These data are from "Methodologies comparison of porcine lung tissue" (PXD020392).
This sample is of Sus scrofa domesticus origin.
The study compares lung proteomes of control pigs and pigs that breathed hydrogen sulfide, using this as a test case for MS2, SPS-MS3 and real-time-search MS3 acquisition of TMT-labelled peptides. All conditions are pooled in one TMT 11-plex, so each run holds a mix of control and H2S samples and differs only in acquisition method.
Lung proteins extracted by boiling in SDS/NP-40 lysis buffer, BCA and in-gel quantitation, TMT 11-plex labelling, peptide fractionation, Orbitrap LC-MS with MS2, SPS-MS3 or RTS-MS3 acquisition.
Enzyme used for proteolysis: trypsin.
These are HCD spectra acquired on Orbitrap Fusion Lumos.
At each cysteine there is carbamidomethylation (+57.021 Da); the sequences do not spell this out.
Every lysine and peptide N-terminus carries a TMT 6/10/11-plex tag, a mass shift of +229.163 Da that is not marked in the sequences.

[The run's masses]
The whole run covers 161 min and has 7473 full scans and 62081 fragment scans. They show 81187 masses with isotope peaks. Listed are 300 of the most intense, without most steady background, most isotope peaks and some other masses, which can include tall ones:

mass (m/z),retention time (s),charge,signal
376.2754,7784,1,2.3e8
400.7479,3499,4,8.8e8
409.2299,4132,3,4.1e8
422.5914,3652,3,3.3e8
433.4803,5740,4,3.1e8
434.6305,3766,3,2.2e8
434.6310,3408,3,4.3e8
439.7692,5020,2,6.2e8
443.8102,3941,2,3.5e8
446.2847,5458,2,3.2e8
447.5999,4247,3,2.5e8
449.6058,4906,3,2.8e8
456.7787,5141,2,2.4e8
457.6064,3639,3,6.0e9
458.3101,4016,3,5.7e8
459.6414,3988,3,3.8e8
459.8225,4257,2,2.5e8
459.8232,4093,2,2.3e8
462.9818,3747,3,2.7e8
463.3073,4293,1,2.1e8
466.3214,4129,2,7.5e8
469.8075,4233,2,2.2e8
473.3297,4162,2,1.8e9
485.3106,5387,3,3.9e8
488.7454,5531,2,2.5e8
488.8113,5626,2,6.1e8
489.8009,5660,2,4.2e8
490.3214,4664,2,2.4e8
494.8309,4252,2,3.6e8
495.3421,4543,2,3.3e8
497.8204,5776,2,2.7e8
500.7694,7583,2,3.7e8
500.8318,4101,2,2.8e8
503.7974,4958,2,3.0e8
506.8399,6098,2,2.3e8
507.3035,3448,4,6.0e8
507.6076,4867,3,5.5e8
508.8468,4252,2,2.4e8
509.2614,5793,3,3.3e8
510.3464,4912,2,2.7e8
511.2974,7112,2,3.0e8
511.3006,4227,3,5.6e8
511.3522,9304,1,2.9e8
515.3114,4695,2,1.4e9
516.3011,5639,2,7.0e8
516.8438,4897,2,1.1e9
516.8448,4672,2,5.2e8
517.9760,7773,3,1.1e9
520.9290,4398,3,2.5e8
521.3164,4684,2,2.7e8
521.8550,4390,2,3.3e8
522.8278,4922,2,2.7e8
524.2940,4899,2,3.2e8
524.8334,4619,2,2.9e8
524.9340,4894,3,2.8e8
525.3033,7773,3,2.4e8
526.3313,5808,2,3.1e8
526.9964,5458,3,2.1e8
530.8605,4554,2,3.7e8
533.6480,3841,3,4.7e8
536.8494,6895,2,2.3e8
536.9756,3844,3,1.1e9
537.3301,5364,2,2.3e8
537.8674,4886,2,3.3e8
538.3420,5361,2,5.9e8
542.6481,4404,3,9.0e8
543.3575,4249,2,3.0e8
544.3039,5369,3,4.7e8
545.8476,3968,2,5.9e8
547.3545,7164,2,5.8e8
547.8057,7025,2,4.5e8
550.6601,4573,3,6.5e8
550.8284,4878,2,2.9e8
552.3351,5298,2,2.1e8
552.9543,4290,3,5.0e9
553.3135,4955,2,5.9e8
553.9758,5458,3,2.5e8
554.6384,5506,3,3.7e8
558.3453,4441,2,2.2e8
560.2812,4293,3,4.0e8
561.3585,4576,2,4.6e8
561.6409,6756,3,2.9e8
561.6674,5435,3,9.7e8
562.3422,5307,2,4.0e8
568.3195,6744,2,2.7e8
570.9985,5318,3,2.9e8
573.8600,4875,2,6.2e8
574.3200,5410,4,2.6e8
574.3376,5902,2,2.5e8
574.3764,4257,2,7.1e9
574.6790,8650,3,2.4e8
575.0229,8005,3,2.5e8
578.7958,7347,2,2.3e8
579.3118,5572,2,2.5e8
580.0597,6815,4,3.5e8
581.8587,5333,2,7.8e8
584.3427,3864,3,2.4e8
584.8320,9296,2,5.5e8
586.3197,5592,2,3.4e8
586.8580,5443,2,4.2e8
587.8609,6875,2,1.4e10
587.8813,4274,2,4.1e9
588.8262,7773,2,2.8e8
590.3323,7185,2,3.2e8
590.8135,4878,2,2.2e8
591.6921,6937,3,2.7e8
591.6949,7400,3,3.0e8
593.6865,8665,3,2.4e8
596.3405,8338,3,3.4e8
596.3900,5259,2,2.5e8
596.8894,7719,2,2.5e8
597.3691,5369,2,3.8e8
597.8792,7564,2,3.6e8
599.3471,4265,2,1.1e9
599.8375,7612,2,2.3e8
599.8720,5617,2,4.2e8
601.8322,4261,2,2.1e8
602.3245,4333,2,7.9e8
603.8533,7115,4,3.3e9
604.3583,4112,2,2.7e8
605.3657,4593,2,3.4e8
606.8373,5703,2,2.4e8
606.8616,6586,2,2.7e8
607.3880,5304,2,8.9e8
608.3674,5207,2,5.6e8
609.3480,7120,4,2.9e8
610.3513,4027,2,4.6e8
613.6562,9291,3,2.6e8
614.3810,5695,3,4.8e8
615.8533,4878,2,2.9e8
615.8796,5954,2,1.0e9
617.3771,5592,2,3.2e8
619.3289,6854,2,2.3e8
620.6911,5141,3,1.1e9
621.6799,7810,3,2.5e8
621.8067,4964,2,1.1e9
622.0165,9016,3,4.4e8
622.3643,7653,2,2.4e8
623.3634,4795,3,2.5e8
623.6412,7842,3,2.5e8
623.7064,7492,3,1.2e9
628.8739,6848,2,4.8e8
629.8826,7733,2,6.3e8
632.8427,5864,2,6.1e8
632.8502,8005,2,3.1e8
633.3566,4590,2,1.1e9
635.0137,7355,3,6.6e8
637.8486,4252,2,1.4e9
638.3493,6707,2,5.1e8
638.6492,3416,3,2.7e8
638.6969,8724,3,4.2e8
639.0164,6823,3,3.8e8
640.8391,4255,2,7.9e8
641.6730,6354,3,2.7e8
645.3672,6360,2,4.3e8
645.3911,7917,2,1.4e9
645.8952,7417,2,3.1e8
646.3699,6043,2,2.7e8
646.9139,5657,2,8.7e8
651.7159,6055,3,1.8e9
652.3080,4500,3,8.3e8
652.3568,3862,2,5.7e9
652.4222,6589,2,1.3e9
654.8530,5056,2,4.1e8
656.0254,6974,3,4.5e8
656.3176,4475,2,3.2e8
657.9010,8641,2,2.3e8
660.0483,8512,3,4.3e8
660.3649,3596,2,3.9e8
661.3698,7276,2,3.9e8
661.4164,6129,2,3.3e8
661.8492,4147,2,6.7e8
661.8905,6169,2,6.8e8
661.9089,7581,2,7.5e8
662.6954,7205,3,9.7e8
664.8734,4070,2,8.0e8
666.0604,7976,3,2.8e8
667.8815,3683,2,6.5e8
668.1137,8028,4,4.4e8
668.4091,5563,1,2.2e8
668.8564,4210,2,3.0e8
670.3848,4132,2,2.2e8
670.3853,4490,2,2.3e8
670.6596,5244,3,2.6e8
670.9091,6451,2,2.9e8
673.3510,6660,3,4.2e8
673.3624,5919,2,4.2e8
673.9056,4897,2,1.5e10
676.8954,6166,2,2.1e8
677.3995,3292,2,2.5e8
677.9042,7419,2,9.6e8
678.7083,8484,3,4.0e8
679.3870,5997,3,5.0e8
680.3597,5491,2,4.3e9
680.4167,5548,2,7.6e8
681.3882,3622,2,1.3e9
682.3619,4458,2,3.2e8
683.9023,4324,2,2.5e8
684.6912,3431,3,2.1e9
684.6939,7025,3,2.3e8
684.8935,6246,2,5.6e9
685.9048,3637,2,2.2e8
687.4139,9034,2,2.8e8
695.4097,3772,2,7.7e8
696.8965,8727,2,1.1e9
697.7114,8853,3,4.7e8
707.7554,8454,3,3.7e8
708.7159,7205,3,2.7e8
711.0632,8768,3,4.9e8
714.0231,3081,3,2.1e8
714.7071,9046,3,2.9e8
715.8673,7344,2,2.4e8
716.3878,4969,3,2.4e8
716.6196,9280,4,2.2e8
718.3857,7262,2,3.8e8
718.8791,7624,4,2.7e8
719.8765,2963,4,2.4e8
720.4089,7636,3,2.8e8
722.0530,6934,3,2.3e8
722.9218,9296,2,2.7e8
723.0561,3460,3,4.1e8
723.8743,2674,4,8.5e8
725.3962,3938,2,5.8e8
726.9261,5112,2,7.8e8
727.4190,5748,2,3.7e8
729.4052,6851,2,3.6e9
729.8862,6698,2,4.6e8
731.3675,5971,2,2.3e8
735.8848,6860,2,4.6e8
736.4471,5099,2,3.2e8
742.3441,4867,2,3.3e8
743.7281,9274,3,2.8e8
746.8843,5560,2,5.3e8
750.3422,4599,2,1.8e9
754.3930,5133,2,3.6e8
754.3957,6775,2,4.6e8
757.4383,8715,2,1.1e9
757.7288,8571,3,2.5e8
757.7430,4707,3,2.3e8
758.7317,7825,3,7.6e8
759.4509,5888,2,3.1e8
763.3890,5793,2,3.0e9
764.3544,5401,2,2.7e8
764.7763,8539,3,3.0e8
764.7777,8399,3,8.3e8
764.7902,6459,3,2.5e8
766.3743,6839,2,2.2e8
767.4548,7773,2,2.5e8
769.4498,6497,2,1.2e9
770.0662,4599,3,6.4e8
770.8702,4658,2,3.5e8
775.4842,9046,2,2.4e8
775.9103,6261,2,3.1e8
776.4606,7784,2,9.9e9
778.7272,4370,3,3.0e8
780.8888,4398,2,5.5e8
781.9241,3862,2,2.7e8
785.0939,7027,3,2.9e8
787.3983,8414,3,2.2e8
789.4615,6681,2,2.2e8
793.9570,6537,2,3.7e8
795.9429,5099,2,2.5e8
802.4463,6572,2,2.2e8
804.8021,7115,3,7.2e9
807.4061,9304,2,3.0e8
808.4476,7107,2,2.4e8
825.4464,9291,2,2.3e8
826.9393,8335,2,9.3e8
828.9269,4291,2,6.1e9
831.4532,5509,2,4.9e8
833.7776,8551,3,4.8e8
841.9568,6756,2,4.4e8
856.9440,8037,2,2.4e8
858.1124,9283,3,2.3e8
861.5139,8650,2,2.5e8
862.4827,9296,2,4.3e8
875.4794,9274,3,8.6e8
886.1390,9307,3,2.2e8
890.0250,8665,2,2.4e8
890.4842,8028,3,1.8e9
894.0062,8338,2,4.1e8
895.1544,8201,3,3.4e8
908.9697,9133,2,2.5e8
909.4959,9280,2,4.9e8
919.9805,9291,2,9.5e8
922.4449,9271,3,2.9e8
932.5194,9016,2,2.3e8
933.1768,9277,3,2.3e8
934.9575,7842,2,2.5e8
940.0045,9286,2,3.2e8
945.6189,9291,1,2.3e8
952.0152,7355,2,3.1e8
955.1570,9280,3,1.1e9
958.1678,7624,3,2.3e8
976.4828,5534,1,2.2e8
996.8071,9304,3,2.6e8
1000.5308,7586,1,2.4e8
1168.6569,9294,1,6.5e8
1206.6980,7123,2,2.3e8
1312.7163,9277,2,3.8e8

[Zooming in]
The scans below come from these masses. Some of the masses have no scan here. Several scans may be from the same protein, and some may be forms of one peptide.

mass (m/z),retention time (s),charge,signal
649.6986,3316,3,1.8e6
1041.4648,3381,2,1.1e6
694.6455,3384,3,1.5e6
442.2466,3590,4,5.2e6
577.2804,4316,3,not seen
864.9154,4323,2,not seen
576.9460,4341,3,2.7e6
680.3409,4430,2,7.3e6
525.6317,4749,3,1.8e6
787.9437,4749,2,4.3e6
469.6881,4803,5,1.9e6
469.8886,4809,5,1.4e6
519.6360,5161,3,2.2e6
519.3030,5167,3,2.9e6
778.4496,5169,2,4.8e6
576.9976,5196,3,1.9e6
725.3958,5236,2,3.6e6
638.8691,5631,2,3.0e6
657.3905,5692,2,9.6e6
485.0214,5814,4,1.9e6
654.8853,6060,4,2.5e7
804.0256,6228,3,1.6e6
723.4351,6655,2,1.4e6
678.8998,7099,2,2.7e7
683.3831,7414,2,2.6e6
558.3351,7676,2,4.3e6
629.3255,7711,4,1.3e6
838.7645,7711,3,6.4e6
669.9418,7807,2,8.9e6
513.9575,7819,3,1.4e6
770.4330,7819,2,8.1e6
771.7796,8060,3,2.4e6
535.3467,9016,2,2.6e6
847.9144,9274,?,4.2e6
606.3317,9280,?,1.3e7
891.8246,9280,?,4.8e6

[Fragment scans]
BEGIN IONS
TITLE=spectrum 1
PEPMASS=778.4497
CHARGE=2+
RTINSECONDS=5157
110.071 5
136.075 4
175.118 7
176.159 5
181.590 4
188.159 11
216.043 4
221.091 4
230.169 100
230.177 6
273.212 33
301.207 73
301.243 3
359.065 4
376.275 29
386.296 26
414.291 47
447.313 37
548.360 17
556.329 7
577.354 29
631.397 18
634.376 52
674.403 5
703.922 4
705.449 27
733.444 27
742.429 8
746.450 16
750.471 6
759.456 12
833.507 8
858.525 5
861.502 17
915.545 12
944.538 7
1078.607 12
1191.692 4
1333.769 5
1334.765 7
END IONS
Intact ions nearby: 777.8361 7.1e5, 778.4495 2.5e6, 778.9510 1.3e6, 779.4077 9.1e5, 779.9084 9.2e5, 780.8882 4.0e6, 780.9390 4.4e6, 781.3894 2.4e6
Best match: AIYGVQM[Oxidation]TAK (0.99)
Assigned peaks:
y(1)+	376.275
y(2)+	447.313
y(3)+	548.360
b(1)+	301.207
b(2)+	414.291
b(3)+	577.354
b(4)+	634.376
b(5)+	733.444
b(6)+	861.502
y(4)-CH4SO+	631.397
y(5)-CH4SO+	759.456
y(6)-CH4SO+	858.525
y(7)-CH4SO+	915.545
y(8)-CH4SO+	1078.607
y(9)-CH4SO+	1191.692
b(7)-CH4SO+	944.538
a(1)+	273.212
a(2)+	386.296
a(5)+	705.449
a(6)+	833.507
precursor-CH4SO++	746.450
internal YG	221.091
imm. Y	136.075
tag ion	230.169

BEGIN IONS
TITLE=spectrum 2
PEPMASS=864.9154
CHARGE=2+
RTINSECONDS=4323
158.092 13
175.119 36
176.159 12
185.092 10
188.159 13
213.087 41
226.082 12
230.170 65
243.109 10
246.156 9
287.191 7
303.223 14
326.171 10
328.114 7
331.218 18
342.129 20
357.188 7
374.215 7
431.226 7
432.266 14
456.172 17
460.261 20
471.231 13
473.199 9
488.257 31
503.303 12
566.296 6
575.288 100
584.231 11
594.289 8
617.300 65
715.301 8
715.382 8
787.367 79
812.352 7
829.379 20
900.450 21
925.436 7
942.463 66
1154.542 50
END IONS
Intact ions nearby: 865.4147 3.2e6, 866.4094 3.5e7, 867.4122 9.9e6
Best match: TEDPDLPDENQAR (0.99)
Assigned peaks:
y(1)+	175.119
y(2)+	246.156
y(3)+	374.215
y(4)+	488.257
y(5)+	617.300
y(7)+	829.379
y(8)+	942.463
y(10)+	1154.542
b(1)+	331.218
b(2)+	460.261
b(3)+	575.288
b(5)+	787.367
b(6)+	900.450
y(1)-NH3+	158.092
y(3)-NH3+	357.188
y(4)-NH3+	471.231
y(6)-NH3+	715.301
y(7)-NH3+	812.352
y(8)-NH3+	925.436
a(1)+	303.223
a(2)+	432.266
internal DP-CO	185.092
internal DP	213.087
internal NQ	243.109
internal PDL	326.171
internal DPD	328.114
internal EDP	342.129
internal PDEN	456.172
internal PDENQ	584.231
tag ion	230.170

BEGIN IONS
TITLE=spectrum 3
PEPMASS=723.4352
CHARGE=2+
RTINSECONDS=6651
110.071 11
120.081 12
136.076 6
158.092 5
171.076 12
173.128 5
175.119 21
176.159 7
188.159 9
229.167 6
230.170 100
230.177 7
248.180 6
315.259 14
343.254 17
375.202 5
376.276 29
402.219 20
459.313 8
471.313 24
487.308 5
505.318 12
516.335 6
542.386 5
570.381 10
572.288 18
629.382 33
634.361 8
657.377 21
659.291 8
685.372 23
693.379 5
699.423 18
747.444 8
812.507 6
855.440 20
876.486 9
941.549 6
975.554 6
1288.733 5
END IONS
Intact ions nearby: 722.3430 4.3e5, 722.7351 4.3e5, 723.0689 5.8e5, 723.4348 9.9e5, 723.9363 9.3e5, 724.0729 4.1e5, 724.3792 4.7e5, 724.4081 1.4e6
Best match: LQVELEEK (0.99)
Assigned peaks:
y(1)+	376.276
y(2)+	505.318
y(3)+	634.361
y(4)+	747.444
y(5)+	876.486
y(6)+	975.554
b(1)+	343.254
b(2)+	471.313
b(3)+	570.381
b(4)+	699.423
b(5)+	812.507
b(6)+	941.549
y(2)-H2O+	487.308
a(1)+	315.259
a(3)+	542.386
tag ion	230.170

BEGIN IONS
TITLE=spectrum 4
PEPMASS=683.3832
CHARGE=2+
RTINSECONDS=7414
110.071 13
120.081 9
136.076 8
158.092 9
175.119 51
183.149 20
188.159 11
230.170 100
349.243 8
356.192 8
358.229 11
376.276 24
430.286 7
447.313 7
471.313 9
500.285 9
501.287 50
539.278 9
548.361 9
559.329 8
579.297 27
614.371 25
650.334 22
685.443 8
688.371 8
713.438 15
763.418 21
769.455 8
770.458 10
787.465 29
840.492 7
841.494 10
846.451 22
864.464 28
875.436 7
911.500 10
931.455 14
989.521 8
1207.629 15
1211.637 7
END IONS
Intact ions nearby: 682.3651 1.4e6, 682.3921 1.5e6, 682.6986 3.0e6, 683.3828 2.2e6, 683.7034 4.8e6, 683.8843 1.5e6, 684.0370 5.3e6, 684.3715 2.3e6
Best match: FSDALTVVER (0.99)
Assigned peaks:
y(1)+	175.119
y(7)+	787.465
y(9)+	989.521
b(3)+	579.297
b(4)+	650.334
b(5)+	763.418
b(6)+	864.464
y(1)-NH3+	158.092
y(7)-H2O+	769.455
b(6)-H2O+	846.451
a(1)+	349.243
imm. F	120.081
tag ion	230.170
Likely interfering peptide: GVDIVM[Oxidation]DPLGGSDTAK [z=3] - y(1)+ 376.276, y(2)+ 447.313, b(3)+ 501.287, y(3)+ 548.361, b(4)+ 614.371, b(5)+ 713.438

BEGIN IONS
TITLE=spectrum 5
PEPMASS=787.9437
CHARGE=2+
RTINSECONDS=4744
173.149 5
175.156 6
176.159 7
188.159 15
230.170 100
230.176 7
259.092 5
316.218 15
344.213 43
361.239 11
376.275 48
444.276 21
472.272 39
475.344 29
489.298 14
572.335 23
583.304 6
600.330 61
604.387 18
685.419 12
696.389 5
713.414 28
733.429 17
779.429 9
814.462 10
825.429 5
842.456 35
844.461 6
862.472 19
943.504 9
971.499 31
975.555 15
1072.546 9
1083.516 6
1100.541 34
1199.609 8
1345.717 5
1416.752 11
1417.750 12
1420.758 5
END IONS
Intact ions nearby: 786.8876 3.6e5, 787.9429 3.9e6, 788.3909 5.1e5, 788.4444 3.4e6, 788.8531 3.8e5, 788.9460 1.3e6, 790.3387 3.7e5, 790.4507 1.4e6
Best match: NQQLEEEVK (0.99)
Assigned peaks:
y(1)+	376.275
y(2)+	475.344
y(3)+	604.387
y(4)+	733.429
y(5)+	862.472
y(6)+	975.555
b(1)+	344.213
b(2)+	472.272
b(3)+	600.330
b(4)+	713.414
b(5)+	842.456
b(6)+	971.499
b(7)+	1100.541
b(8)+	1199.609
y(5)-H2O+	844.461
b(3)-NH3+	583.304
b(4)-NH3+	696.389
b(5)-NH3+	825.429
b(7)-NH3+	1083.516
a(1)+	316.218
a(2)+	444.276
a(3)+	572.335
a(4)+	685.419
a(5)+	814.462
a(6)+	943.504
a(7)+	1072.546
precursor-NH3++	779.429
internal EE	259.092
tag ion	230.170

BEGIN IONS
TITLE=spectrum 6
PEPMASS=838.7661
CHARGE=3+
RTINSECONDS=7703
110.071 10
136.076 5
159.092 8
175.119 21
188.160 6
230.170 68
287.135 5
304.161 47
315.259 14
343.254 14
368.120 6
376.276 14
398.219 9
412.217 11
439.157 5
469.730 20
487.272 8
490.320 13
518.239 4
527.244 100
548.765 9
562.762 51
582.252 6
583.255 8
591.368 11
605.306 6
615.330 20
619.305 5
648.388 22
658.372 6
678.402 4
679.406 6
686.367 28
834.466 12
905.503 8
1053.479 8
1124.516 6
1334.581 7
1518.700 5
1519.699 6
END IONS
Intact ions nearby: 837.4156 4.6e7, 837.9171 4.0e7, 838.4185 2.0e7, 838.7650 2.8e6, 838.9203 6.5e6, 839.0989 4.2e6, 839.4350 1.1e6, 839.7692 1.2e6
Best match: QEQAHDDAIWSVAWGTNK (0.99)
Assigned peaks:
y(1)+	376.276
y(2)+	490.320
y(3)+	591.368
y(4)+	648.388
y(5)+	834.466
y(6)+	905.503
b(2)+	487.272
b(3)+	615.330
b(4)+	686.367
b(5)++	412.217
b(6)++	469.730
b(7)+	1053.479
b(7)++	527.244
b(8)+	1124.516
b(8)++	562.762
b(9)++	619.305
b(7)-H2O++	518.239
a(4)+	658.372
internal HDD	368.120
internal AHDD	439.157
imm. H	110.071
imm. W	159.092
tag ion	230.170

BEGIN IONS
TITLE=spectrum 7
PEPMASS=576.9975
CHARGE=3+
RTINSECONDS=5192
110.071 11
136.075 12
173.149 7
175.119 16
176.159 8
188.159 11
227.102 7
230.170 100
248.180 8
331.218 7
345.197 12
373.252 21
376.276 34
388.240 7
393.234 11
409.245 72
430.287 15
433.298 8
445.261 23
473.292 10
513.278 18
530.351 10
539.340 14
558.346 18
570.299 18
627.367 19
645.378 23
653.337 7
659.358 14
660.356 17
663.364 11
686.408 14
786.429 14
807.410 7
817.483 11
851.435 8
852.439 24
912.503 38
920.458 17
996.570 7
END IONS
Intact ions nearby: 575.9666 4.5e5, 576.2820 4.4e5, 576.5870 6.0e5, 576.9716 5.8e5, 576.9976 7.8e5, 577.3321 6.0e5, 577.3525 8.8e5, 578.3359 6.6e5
Best match: DKDPEFYK (0.99)
Assigned peaks:
y(1)+	376.276
y(2)+	539.340
y(3)+	686.408
y(5)+	912.503
b(1)+	345.197
b(3)+	817.483
b(3)++	409.245
imm. Y	136.075
tag ion	230.170

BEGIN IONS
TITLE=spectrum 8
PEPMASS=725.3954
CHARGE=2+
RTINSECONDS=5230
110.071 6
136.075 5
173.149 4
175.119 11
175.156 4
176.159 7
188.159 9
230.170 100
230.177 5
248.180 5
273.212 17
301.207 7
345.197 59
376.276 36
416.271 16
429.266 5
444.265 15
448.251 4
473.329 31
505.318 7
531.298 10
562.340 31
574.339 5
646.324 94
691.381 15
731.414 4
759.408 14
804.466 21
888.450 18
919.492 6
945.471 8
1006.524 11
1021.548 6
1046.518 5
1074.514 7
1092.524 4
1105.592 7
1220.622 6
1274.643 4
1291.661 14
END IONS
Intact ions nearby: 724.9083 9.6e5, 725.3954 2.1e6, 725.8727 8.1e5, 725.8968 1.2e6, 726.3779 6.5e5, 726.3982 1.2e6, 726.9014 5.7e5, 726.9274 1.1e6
Best match: DVSDIEGEK (0.99)
Assigned peaks:
y(1)+	376.276
y(2)+	505.318
y(3)+	562.340
y(4)+	691.381
y(5)+	804.466
y(6)+	919.492
y(7)+	1006.524
y(8)+	1105.592
b(1)+	345.197
b(2)+	444.265
b(3)+	531.298
b(4)+	646.324
b(5)+	759.408
b(6)+	888.450
b(7)+	945.471
b(8)+	1074.514
a(2)+	416.271
a(5)+	731.414
a(8)+	1046.518
tag ion	230.170

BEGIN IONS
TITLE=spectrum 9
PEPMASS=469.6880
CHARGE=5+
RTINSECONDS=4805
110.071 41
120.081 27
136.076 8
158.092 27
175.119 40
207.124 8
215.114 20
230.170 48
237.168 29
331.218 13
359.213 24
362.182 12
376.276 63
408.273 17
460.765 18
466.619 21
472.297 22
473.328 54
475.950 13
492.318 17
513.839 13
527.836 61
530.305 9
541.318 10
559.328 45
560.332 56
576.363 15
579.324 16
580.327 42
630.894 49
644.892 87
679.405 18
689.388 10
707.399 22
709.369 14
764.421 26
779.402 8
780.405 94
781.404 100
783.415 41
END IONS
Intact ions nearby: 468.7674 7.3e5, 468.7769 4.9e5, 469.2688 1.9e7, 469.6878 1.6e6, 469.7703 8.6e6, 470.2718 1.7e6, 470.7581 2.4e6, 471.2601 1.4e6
Best match: DIKPAAPHHYLVAPK (0.99)
Assigned peaks:
y(1)+	376.276
y(2)+	473.328
y(2)++	237.168
b(3)++	408.273
b(5)++	492.318
b(6)++	527.836
b(7)++	576.363
b(8)++	644.892
b(9)+++	475.950
b(10)+++	530.305
imm. H	110.071
imm. Y	136.076
tag ion	230.170

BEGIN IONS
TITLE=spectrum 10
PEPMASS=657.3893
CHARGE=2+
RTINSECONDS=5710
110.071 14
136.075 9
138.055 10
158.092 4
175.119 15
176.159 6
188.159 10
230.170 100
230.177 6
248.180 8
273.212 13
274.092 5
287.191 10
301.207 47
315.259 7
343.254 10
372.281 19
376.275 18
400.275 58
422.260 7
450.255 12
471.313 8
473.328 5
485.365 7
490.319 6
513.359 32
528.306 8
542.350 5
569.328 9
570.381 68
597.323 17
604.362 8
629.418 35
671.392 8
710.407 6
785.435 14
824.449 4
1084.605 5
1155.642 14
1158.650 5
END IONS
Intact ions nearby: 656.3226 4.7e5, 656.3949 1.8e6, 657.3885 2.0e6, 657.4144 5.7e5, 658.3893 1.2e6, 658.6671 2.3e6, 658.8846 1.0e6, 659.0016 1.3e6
Best match: LQAENLQIR (0.85); else LQAELQGAVR (0.05)
The fragments do not clearly separate these candidates.
Assigned peaks for the leading candidate:
y(1)+	175.119
b(1)+	343.254
b(2)+	471.313
b(3)+	542.350
b(4)+	671.392
b(5)+	785.435
y(1)-NH3+	158.092
a(1)+	315.259
tag ion	230.170
Likely interfering peptide: GYFINNK [z=2] - y(1)+ 376.275, b(2)+ 450.255, y(2)+ 490.319, b(3)+ 597.323, y(3)+ 604.362, b(4)+ 710.407, b(5)+ 824.449

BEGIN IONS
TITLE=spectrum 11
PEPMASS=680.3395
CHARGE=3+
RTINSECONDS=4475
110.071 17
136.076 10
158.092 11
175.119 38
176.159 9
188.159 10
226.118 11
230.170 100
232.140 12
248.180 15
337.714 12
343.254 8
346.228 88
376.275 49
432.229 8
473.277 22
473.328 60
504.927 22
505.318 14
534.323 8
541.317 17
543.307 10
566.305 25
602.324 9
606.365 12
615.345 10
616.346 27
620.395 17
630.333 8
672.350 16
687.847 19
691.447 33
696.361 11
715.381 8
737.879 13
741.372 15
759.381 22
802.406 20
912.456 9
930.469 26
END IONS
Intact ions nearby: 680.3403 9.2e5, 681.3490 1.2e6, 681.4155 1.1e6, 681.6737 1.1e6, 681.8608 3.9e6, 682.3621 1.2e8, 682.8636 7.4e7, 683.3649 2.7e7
Best match: GGQAESMASGAEQTEK (0.90)
Assigned peaks:
y(1)+	376.275
y(2)+	505.318
y(3)+	606.365
b(4)+	543.307
b(5)+	672.350
b(6)+	759.381
b(6)-H2O+	741.372
tag ion	230.170

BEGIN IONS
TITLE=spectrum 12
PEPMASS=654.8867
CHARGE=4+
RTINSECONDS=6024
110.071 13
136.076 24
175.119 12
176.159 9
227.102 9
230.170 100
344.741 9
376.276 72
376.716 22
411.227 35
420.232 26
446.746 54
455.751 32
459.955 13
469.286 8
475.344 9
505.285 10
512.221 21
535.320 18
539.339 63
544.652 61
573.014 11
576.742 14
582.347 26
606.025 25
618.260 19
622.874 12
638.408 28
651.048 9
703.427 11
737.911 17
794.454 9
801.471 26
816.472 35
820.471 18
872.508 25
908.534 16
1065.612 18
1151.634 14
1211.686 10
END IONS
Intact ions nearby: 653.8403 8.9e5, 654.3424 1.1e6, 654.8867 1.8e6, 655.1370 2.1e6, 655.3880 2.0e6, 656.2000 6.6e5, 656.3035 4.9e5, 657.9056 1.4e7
Best match: KETACKPEIAYVYK (0.99)
Assigned peaks:
y(1)+	376.276
y(2)+	539.339
y(3)+	638.408
y(4)+	801.471
y(5)+	872.508
y(8)+	1211.686
b(6)++	703.427
b(6)+++	469.286
b(8)++	816.472
b(8)+++	544.652
b(9)+++	582.347
b(10)++	908.534
b(10)+++	606.025
internal PE	227.102
internal PEIA	411.227
imm. Y	136.076
tag ion	230.170

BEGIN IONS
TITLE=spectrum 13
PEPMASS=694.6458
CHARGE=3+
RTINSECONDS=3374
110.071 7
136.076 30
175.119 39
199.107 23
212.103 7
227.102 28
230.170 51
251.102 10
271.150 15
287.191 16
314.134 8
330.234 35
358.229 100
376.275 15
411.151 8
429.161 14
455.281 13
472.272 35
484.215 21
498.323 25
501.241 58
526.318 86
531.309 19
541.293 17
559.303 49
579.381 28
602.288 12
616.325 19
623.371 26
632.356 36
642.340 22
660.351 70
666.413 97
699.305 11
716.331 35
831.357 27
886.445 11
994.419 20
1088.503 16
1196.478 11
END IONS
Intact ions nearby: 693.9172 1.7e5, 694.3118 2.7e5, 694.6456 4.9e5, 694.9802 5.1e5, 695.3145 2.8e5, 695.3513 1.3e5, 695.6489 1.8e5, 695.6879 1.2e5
Best match: QNSTPESDYDNTPNDR (0.99)
Assigned peaks:
y(1)+	175.119
y(4)+	501.241
y(5)+	602.288
y(6)+	716.331
y(7)+	831.357
y(8)+	994.419
y(10)+	1196.478
b(1)+	358.229
b(2)+	472.272
b(3)+	559.303
b(4)+	660.351
b(6)+	886.445
b(8)+	1088.503
y(4)-NH3+	484.215
y(6)-NH3+	699.305
b(3)-H2O+	541.293
b(4)-H2O+	642.340
a(1)+	330.234
a(3)+	531.309
a(4)+	632.356
internal TP	199.107
internal PN	212.103
internal PE	227.102
internal PES	314.134
internal PESD	429.161
imm. Y	136.076
tag ion	230.170

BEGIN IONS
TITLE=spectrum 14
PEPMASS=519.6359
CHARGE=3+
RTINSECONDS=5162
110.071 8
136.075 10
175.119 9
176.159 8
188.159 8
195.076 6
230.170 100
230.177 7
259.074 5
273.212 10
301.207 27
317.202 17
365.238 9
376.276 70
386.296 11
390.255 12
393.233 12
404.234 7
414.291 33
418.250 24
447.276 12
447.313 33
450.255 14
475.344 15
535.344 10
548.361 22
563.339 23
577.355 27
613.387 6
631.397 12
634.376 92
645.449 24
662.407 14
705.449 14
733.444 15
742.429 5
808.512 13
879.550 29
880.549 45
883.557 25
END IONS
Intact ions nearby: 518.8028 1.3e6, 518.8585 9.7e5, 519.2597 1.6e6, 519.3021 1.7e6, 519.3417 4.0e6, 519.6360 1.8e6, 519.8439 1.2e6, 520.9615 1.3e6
Best match: AIYGVQM[Oxidation]TAK picked at isotope +1 (0.99)
Assigned peaks:
y(1)+	376.276
y(2)+	447.313
y(3)+	548.361
b(1)+	301.207
b(2)+	414.291
b(3)+	577.355
b(4)+	634.376
b(5)+	733.444
y(4)-CH4SO+	631.397
a(1)+	273.212
a(2)+	386.296
a(5)+	705.449
imm. Y	136.075
tag ion	230.170

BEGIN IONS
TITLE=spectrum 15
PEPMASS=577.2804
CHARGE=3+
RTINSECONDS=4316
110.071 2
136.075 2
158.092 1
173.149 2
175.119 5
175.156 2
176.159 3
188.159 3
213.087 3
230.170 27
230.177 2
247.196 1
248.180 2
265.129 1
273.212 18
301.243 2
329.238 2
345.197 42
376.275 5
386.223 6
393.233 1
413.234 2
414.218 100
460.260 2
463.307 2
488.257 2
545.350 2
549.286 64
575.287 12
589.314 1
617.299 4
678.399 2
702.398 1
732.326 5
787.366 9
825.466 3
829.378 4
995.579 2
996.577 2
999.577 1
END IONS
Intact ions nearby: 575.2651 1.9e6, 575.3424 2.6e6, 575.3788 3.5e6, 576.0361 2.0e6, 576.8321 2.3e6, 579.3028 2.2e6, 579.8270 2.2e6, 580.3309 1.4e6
Best match: TEDPDLPDENQAR picked at isotope +1 (0.90)
Assigned peaks:
y(1)+	175.119
y(4)+	488.257
y(5)+	617.299
y(6)+	732.326
y(7)+	829.378
b(2)+	460.260
b(3)+	575.287
b(5)+	787.366
y(1)-NH3+	158.092
tag ion	230.170

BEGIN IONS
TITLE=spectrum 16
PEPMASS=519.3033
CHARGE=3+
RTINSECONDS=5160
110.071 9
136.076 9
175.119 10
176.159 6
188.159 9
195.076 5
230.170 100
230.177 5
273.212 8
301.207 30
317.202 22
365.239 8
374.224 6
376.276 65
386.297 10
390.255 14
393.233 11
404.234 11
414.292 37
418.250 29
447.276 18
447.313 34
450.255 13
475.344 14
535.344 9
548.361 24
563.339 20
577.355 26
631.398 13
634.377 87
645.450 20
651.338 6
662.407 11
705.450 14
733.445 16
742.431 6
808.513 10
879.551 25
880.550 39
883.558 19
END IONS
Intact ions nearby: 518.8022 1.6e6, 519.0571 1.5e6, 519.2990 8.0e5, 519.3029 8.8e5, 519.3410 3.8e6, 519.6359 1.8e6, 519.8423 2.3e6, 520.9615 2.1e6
Same neutral mass as scan 1, in a different charge state and at about the same time. The peaks in common include scan 1's b(1)+, b(2)+, b(3)+, b(4)+, b(5)+, y(1)+, y(2)+ and y(3)+.
Best match: AIYGVQM[Oxidation]TAK (0.99)
Assigned peaks:
y(1)+	376.276
y(2)+	447.313
y(3)+	548.361
b(1)+	301.207
b(2)+	414.292
b(3)+	577.355
b(4)+	634.377
b(5)+	733.445
y(4)-CH4SO+	631.398
a(1)+	273.212
a(2)+	386.297
a(5)+	705.450
imm. Y	136.076
tag ion	230.170

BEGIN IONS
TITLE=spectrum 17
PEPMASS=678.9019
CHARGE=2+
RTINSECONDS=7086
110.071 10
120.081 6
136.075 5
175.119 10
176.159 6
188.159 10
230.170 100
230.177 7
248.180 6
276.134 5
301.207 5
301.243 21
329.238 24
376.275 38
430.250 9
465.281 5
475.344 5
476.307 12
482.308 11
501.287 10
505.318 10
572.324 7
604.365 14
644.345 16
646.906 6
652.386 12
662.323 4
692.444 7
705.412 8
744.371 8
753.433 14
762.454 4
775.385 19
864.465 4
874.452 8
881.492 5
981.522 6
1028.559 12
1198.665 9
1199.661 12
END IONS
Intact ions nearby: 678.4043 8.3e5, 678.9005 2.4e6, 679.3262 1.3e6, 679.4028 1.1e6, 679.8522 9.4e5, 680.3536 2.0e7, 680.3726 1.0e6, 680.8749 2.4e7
Best match: VFQTFEK (0.99)
Assigned peaks:
y(1)+	376.275
y(2)+	505.318
y(3)+	652.386
y(4)+	753.433
y(5)+	881.492
y(6)+	1028.559
b(1)+	329.238
b(2)+	476.307
b(3)+	604.365
b(4)+	705.412
b(6)+	981.522
y(5)-NH3+	864.465
a(1)+	301.243
imm. F	120.081
tag ion	230.170

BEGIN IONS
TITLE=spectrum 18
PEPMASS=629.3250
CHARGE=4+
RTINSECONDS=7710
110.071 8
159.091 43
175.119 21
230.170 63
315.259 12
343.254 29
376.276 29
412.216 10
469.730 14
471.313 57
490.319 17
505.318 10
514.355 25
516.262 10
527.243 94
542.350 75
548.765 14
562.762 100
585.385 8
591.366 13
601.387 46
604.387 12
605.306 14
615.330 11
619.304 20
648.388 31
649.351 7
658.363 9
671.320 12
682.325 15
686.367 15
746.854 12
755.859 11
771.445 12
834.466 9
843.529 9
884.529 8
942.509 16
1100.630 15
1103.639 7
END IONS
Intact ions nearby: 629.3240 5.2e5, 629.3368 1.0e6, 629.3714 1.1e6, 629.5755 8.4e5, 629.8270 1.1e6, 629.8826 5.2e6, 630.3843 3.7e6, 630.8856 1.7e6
Same neutral mass as scan 6, at another charge and at about the same time. Recurring here: scan 6's b(7)++, b(8)++, b(9)++, y(1)+, y(2)+, y(3)+, y(4)+ and y(5)+.
Best match: QEQAHDDAIWSVAWGTNK (0.99)
Assigned peaks:
y(1)+	376.276
y(2)+	490.319
y(3)+	591.366
y(4)+	648.388
y(5)+	834.466
b(3)+	615.330
b(4)+	686.367
b(5)++	412.216
b(6)++	469.730
b(7)++	527.243
b(8)++	562.762
b(9)++	619.304
b(11)++	755.859
b(11)-H2O++	746.854
imm. H	110.071
imm. W	159.091
tag ion	230.170
Likely interfering peptide: ADLELLVTR [z=2] - y(1)+ 175.119, b(4)+ 658.363, b(5)+ 771.445, y(7)+ 843.529, b(6)+ 884.529

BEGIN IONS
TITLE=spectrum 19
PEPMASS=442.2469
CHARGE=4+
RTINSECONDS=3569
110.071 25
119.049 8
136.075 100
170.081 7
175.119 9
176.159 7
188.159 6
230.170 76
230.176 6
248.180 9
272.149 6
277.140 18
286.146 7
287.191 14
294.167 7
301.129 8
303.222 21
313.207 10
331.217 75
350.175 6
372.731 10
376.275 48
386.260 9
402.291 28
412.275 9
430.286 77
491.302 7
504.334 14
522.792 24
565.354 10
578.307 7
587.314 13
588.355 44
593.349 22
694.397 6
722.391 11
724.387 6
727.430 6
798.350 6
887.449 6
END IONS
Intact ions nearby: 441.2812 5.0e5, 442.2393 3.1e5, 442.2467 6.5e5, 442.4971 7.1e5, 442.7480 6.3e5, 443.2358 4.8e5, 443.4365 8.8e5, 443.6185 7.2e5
Best match: TVYEYHRPDK (0.99)
Assigned peaks:
y(1)+	376.275
y(2)+	491.302
y(3)+	588.355
y(4)++	372.731
y(6)++	522.792
y(7)++	587.314
b(1)+	331.217
b(2)+	430.286
b(3)+	593.349
b(4)+	722.391
y(4)-NH3+	727.430
y(7)-H2O++	578.307
b(2)-H2O+	412.275
a(1)+	303.222
a(2)+	402.291
a(3)+	565.354
a(4)+	694.397
internal HR	294.167
internal YH	301.129
imm. H	110.071
imm. Y	136.075
tag ion	230.170

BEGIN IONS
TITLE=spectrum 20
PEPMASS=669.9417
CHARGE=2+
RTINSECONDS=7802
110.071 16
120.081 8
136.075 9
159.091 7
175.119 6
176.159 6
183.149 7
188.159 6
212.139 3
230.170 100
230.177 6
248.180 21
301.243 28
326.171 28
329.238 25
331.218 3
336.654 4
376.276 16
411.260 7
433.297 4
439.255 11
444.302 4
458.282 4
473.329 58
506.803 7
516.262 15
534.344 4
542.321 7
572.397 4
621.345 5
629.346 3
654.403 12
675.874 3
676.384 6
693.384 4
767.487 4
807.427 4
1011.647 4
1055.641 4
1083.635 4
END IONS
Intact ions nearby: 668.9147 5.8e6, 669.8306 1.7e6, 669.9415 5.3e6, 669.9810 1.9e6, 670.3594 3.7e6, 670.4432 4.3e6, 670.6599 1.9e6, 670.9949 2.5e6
Best match: VPLDLVPK (0.99)
Assigned peaks:
y(1)+	376.276
y(2)+	473.329
y(3)+	572.397
b(1)+	329.238
b(4)+	654.403
b(5)+	767.487
a(1)+	301.243
internal PLD	326.171
internal PLDL	439.255
tag ion	230.170

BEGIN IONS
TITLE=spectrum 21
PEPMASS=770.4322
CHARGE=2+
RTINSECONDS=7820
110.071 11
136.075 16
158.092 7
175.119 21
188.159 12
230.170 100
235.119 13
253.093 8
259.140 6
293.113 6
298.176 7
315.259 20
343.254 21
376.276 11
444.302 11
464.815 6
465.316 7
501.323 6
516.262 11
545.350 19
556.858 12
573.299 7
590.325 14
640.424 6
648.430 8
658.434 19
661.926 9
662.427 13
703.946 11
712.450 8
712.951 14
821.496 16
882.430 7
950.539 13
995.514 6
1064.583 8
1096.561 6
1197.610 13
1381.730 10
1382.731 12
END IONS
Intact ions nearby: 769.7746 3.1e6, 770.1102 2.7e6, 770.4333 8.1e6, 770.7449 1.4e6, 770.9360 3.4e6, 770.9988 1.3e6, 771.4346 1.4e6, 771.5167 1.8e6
Best match: LTTLYENLSTR (0.99)
Assigned peaks:
y(1)+	175.119
y(5)+	590.325
y(7)+	882.430
y(8)+	995.514
y(9)+	1096.561
y(10)+	1197.610
b(1)+	343.254
b(2)+	444.302
b(3)+	545.350
b(4)+	658.434
b(5)+	821.496
b(6)+	950.539
b(7)+	1064.583
y(1)-NH3+	158.092
y(2)-NH3+	259.140
y(5)-NH3+	573.299
b(4)-H2O+	640.424
a(1)+	315.259
internal YE	293.113
imm. Y	136.075
tag ion	230.170

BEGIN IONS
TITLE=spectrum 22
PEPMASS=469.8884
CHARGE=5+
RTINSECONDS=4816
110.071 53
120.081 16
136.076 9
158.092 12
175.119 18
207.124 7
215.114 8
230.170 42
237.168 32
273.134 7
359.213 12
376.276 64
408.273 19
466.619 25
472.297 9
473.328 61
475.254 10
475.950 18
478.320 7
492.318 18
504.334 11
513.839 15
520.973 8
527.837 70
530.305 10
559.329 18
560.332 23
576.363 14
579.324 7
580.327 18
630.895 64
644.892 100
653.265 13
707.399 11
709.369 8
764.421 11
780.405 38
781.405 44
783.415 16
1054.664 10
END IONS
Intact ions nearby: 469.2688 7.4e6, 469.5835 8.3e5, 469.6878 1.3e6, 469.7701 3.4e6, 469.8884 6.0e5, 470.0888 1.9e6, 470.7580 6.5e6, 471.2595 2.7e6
Best match: DIKPAAPHHYLVAPK picked at isotope +1 (0.99)
Assigned peaks:
y(1)+	376.276
y(2)+	473.328
y(2)++	237.168
b(3)++	408.273
b(5)++	492.318
b(6)+	1054.664
b(6)++	527.837
b(7)++	576.363
b(8)++	644.892
b(9)+++	475.950
b(10)+++	530.305
imm. H	110.071
imm. Y	136.076
tag ion	230.170

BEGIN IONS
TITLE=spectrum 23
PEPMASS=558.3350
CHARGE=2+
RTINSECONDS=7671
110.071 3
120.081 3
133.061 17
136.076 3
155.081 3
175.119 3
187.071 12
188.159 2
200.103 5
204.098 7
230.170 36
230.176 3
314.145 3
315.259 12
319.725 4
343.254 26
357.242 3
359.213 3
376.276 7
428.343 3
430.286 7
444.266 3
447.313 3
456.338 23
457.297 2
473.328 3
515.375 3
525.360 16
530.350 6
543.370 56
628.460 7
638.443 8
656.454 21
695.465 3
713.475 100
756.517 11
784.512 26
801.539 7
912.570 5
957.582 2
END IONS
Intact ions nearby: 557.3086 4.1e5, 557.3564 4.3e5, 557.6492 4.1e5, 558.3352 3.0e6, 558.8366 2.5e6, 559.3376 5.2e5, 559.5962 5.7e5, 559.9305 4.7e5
Best match: LLSLGAQAN (0.99)
Assigned peaks:
y(1)+	133.061
y(2)+	204.098
b(1)+	343.254
b(2)+	456.338
b(3)+	543.370
b(4)+	656.454
b(5)+	713.475
b(6)+	784.512
b(7)+	912.570
y(2)-NH3+	187.071
y(3)-H2O+	314.145
b(3)-H2O+	525.360
b(4)-H2O+	638.443
b(5)-H2O+	695.465
a(1)+	315.259
a(2)+	428.343
a(3)+	515.375
a(4)+	628.460
a(6)+	756.517
internal AQ	200.103
tag ion	230.170

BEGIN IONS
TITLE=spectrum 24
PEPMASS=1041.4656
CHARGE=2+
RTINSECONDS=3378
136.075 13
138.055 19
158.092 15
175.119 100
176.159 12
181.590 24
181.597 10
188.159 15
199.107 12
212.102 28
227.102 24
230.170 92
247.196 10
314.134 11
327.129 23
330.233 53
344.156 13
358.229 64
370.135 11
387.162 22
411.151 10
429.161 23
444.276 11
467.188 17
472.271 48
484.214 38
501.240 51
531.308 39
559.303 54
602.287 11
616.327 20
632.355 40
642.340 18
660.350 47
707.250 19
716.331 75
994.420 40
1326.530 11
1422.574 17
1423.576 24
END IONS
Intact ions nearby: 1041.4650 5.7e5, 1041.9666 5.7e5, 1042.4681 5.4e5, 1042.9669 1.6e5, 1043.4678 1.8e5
Same neutral mass as scan 13, in a different charge state and at about the same time. The peaks in common include scan 13's b(2)+, b(3)+, b(4)+, y(1)+, y(4)+, y(5)+, y(6)+ and y(8)+.
Best match: QNSTPESDYDNTPNDR (0.99)
Assigned peaks:
y(1)+	175.119
y(4)+	501.240
y(5)+	602.287
y(6)+	716.331
y(8)+	994.420
y(12)+	1422.574
b(1)+	358.229
b(2)+	472.271
b(3)+	559.303
b(4)+	660.350
y(1)-NH3+	158.092
y(3)-NH3+	387.162
y(4)-NH3+	484.214
b(4)-H2O+	642.340
a(1)+	330.233
a(2)+	444.276
a(3)+	531.308
a(4)+	632.355
internal TP	199.107
internal PN	212.102
internal PE	227.102
internal PES	314.134
internal PND	327.129
internal PESD	429.161
internal PESDYD	707.250
imm. Y	136.075
tag ion	230.170
y(12)+ M+1	1423.576

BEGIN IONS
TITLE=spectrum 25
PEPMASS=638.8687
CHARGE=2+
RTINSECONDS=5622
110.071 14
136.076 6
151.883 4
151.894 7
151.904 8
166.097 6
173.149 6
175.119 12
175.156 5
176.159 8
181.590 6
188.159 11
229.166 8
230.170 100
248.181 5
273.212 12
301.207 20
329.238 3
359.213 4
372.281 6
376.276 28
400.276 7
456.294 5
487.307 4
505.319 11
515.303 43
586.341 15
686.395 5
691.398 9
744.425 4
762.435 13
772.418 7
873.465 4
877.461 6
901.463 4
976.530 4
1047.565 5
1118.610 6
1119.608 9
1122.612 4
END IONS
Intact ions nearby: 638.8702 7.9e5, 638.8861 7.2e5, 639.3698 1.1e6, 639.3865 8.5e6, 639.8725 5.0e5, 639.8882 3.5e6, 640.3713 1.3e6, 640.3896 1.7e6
Best match: AVDAWEK (0.99)
Assigned peaks:
y(1)+	376.276
y(2)+	505.319
y(3)+	691.398
y(4)+	762.435
y(5)+	877.461
y(6)+	976.530
b(1)+	301.207
b(2)+	400.276
b(3)+	515.303
b(4)+	586.341
b(5)+	772.418
b(6)+	901.463
y(4)-H2O+	744.425
a(1)+	273.212
a(2)+	372.281
a(3)+	487.307
a(6)+	873.465
tag ion	230.170

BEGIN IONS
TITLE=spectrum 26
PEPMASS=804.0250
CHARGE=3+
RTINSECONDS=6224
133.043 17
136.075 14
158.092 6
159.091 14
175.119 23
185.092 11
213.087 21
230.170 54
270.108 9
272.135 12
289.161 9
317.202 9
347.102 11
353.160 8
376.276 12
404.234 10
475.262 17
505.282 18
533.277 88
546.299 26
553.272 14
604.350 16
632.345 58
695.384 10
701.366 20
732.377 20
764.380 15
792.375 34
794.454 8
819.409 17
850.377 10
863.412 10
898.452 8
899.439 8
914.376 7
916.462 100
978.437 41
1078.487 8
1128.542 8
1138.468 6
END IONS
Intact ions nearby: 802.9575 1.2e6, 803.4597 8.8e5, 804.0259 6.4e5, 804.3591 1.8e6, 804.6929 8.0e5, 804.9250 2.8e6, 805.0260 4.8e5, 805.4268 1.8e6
Best match: SSEVCADCSGPDPSWASVNR (0.99)
Assigned peaks:
y(1)+	175.119
y(2)+	289.161
y(4)+	475.262
y(5)+	546.299
y(6)+	732.377
y(7)+	819.409
y(8)+	916.462
y(10)+	1128.542
b(1)+	317.202
b(2)+	404.234
b(3)+	533.277
b(4)+	632.345
b(5)+	792.375
b(6)+	863.412
b(7)+	978.437
b(8)+	1138.468
y(1)-NH3+	158.092
y(2)-NH3+	272.135
y(8)-H2O+	898.452
y(8)-NH3+	899.439
a(3)+	505.282
a(4)+	604.350
a(5)+	764.380
internal PS	185.092
internal PD	213.087
internal GPD	270.108
internal CAD	347.102
imm. C(cam)	133.043
imm. W	159.091
tag ion	230.170

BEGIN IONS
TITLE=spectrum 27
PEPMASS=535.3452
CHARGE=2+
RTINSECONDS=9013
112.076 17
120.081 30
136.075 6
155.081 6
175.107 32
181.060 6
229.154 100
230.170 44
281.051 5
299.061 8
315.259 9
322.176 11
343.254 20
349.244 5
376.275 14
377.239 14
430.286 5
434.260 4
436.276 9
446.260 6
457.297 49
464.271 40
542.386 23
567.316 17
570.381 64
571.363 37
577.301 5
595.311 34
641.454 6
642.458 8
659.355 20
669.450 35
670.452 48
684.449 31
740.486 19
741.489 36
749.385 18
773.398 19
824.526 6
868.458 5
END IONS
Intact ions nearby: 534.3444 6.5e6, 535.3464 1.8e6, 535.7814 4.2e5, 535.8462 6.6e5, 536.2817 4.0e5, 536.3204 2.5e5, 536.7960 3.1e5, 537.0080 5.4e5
Best match: LNLVATPL (0.99)
Assigned peaks:
y(2)+	229.154
b(1)+	343.254
b(2)+	457.297
b(3)+	570.381
b(4)+	669.450
b(5)+	740.486
a(1)+	315.259
a(3)+	542.386
a(4)+	641.454
tag ion	230.170

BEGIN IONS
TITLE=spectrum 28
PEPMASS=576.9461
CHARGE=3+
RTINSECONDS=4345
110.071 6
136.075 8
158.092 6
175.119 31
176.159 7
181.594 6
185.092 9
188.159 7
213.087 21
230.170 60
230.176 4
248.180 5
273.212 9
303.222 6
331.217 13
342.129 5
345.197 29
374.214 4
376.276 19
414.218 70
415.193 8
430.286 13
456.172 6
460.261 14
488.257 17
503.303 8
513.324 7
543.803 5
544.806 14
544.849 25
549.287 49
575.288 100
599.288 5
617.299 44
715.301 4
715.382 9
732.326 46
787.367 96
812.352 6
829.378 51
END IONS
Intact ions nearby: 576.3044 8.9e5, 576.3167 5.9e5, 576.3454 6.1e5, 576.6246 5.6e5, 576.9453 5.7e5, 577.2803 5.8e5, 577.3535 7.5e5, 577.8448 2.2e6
Same neutral mass as scan 2, in a different charge state and at about the same time. The peaks in common include scan 2's b(2)+, b(3)+, b(5)+, y(1)+, y(3)+, y(4)+, y(5)+ and y(7)+.
Best match: TEDPDLPDENQAR (0.99)
Assigned peaks:
y(1)+	175.119
y(3)+	374.214
y(4)+	488.257
y(5)+	617.299
y(6)+	732.326
y(7)+	829.378
y(7)++	415.193
b(1)+	331.217
b(2)+	460.261
b(3)+	575.288
b(5)+	787.367
y(1)-NH3+	158.092
y(5)-H2O+	599.288
y(6)-NH3+	715.301
y(7)-NH3+	812.352
a(1)+	303.222
internal DP-CO	185.092
internal DP	213.087
internal EDP	342.129
internal PDEN	456.172
tag ion	230.170

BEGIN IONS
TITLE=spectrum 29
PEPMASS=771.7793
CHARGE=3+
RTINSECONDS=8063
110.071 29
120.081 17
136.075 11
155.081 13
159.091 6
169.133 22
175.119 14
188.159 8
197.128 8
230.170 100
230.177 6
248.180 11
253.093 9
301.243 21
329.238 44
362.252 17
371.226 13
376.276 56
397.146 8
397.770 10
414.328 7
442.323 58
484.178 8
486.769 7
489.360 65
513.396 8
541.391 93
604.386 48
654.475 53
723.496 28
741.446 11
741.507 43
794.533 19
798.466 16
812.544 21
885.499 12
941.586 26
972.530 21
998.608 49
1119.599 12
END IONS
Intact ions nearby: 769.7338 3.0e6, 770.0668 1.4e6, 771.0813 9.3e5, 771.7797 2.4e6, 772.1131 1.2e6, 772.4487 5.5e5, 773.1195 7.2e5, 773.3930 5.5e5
Best match: VIVISAEGPVFSSGHDLK (0.99)
Assigned peaks:
y(1)+	376.276
y(2)+	489.360
y(3)+	604.386
y(4)+	741.446
y(4)++	371.226
y(5)+	798.466
y(6)+	885.499
y(7)+	972.530
y(7)++	486.769
y(8)+	1119.599
b(1)+	329.238
b(2)+	442.323
b(3)+	541.391
b(4)+	654.475
b(5)+	741.507
b(6)+	812.544
b(7)+	941.586
b(8)+	998.608
b(5)-H2O+	723.496
b(6)-H2O+	794.533
a(1)+	301.243
a(2)+	414.328
a(3)+	513.396
internal GP	155.081
internal PV-CO	169.133
internal PV	197.128
internal HD	253.093
internal SGHD	397.146
imm. H	110.071
imm. F	120.081
tag ion	230.170

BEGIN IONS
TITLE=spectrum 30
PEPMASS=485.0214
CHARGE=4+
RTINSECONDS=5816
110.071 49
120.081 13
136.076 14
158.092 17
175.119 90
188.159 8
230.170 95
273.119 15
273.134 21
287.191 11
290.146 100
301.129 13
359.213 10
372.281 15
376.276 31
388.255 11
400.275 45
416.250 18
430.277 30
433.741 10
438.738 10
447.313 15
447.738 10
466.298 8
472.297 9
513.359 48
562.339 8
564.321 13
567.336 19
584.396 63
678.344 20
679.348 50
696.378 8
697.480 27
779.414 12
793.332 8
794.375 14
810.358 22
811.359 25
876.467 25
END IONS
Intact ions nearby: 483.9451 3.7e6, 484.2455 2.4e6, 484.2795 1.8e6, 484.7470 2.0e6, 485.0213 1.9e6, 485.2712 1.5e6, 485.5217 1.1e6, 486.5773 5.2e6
Best match: GLLAIHYPM[Oxidation]EHGVVR (0.99)
Assigned peaks:
y(1)+	175.119
y(4)+	430.277
y(5)+	567.336
y(6)+	696.378
b(1)+	287.191
b(2)+	400.275
b(3)+	513.359
b(4)+	584.396
b(5)+	697.480
y(1)-NH3+	158.092
y(6)-NH3+	679.348
y(7)-CH4SO+	779.414
y(8)-CH4SO+	876.467
a(2)+	372.281
internal HY-CO	273.134
internal HY	301.129
imm. H	110.071
imm. Y	136.076
tag ion	230.170

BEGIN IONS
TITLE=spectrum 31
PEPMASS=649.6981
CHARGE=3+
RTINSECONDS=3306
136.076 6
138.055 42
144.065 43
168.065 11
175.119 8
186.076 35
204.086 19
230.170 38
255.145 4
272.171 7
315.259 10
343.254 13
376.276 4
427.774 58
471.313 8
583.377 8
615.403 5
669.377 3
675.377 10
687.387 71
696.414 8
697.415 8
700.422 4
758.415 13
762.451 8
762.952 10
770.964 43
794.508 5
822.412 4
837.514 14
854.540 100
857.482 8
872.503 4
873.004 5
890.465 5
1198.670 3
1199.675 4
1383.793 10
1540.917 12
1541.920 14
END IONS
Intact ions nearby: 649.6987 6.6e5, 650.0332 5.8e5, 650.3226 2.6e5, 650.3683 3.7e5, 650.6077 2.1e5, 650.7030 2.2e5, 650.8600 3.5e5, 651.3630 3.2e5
Best match: IQT[Glycan:O-HexNAc2]DPQKPR (0.90)
Assigned peaks:
y(1)+	175.119
y(2)+	272.171
y(5)+	854.540
y(5)++	427.774
y(8)+	1198.670
b(1)+	343.254
b(2)+	471.313
b(4)+	687.387
y(2)-NH3+	255.145
y(5)-NH3+	837.514
b(4)-H2O+	669.377
a(1)+	315.259
oxonium HexNAc fragment	138.055
oxonium HexNAc fragment	144.065
oxonium HexNAc-2H2O	168.065
oxonium HexNAc-H2O	186.076
oxonium HexNAc	204.086
Y0++	770.964
Y1++	872.503
Y0+	1540.917
internal PQK	583.377
tag ion	230.170
Y1++ M+1	873.004
y(8)+ M+1	1199.675
Y0+ M+1	1541.920

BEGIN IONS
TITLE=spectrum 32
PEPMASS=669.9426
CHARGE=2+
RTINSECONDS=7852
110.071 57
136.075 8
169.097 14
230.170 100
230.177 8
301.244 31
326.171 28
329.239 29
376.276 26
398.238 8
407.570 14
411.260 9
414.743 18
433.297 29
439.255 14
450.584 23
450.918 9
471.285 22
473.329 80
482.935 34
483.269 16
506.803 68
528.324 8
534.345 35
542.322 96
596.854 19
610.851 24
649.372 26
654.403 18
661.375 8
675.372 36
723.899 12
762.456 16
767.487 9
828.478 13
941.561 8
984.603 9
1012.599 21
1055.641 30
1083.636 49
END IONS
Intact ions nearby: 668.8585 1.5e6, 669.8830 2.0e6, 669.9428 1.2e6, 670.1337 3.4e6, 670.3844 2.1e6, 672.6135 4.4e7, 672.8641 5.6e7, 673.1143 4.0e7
Same precursor as scan 20. Recurring here: scan 20's b(1)+, b(4)+, b(5)+, y(1)+ and y(2)+.
Best match: VPLDLVPK (0.99)
Assigned peaks:
y(1)+	376.276
y(2)+	473.329
b(1)+	329.239
b(4)+	654.403
b(5)+	767.487
a(1)+	301.244
tag ion	230.170
Likely interfering peptide: RLEAELAAHEPAIQGVLDTGK [z=4] - y(2)+ 433.297, y(3)+ 534.345, y(4)+ 649.372, y(5)+ 762.456, b(5)+ 828.478, b(6)+ 941.561, b(7)+ 1012.599, b(8)+ 1083.636

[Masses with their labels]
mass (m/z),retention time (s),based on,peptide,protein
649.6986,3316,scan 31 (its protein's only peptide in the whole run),IQT[Glycan:O-HexNAc2]DPQKPR,NPNT (rests on one peptide)
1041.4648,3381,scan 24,QNSTPESDYDNTPNDR,ARF GTPase-activating protein GIT2 isoform 1 (A0A480Y0V0)
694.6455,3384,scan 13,QNSTPESDYDNTPNDR,ARF GTPase-activating protein GIT2 isoform 1 (A0A480Y0V0)
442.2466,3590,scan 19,TVYEYHRPDK,Complement C5 (A0A8D1D6W1)
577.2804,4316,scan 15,TEDPDLPDENQAR picked at isotope +1,Complement C5 (A0A8D1D6W1)
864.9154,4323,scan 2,TEDPDLPDENQAR,Complement C5 (A0A8D1D6W1)
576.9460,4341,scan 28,TEDPDLPDENQAR,Complement C5 (A0A8D1D6W1)
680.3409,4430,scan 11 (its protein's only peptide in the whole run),GGQAESMASGAEQTEK,ZBTB17 (rests on one peptide)
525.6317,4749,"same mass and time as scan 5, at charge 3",NQQLEEEVK,CDC42BPA
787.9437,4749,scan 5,NQQLEEEVK,CDC42BPA
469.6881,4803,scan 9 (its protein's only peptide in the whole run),DIKPAAPHHYLVAPK,HINT3 (rests on one peptide)
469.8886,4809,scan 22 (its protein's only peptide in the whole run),DIKPAAPHHYLVAPK picked at isotope +1,HINT3 (rests on one peptide)
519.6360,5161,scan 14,AIYGVQM[Oxidation]TAK picked at isotope +1,Complement C5 (A0A8D1D6W1)
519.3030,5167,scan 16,AIYGVQM[Oxidation]TAK,Complement C5 (A0A8D1D6W1)
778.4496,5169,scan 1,AIYGVQM[Oxidation]TAK,Complement C5 (A0A8D1D6W1)
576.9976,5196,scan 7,DKDPEFYK,NOC2L
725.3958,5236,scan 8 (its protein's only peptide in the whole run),DVSDIEGEK,HK2 (rests on one peptide)
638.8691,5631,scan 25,AVDAWEK,NOC2L
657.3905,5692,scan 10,LQAENLQIR,a variant or close relative of ARF GTPase-activating protein GIT2 isoform 1 (A0A480Y0V0)
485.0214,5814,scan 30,GLLAIHYPM[Oxidation]EHGVVR,a variant or close relative of ACTR1A
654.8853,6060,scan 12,KETACKPEIAYVYK,Complement C5 (A0A8D1D6W1)
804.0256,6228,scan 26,SSEVCADCSGPDPSWASVNR,ARF GTPase-activating protein GIT2 isoform 1 (A0A480Y0V0)
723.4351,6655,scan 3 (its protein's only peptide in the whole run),LQVELEEK,E1A binding protein p400 (A0A8D1VZ18) (rests on one peptide)
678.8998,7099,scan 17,VFQTFEK,Complement C5 (A0A8D1D6W1)
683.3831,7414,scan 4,FSDALTVVER,Exportin-6 (A0A481B9V2)
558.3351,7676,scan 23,LLSLGAQAN,ARF GTPase-activating protein GIT2 isoform 1 (A0A480Y0V0)
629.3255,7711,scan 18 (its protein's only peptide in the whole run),QEQAHDDAIWSVAWGTNK,SKIC8 (rests on one peptide)
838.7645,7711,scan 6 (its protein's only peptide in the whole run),QEQAHDDAIWSVAWGTNK,SKIC8 (rests on one peptide)
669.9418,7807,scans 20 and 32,VPLDLVPK,Complement C5 (A0A8D1D6W1)
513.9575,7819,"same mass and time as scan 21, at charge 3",LTTLYENLSTR,CDC42BPA
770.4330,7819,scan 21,LTTLYENLSTR,CDC42BPA
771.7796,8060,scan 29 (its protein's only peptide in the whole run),VIVISAEGPVFSSGHDLK,"Enoyl-CoA hydratase domain-containing protein 3, mitochondrial (A0A8D1RLV1) (rests on one peptide)"
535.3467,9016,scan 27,LNLVATPL,Complement C5 (A0A8D1D6W1)
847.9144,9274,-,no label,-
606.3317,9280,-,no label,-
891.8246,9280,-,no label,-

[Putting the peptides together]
- Scans 1, 2, 12, 14, 15, 16, 17, 19, 20, 27, 28 and 32: 7 peptides of Complement C5 (C5, A0A8D1D6W1). These scans cover residues 354-361, 437-449, 608-617, 623-629, 963-970, 1492-1501 and 1547-1560 of its 1677 residues.
- Scans 5 and 21: 2 peptides of Serine/threonine-protein kinase MRCK alpha (CDC42BPA, A0A4X1TA48). These scans cover residues 786-805 of its 1865 residues.
- Scans 7 and 25: 2 peptides of NOC2 like nucleolar associated transcriptional repressor (NOC2L, A0A8D1QTY5). These scans cover residues 78-85 and 598-604 of its 824 residues.
- Scans 10, 13, 23, 24 and 26: 4 peptides of ARF GTPase-activating protein GIT2 isoform 1 (A0A480Y0V0) or of its close relatives.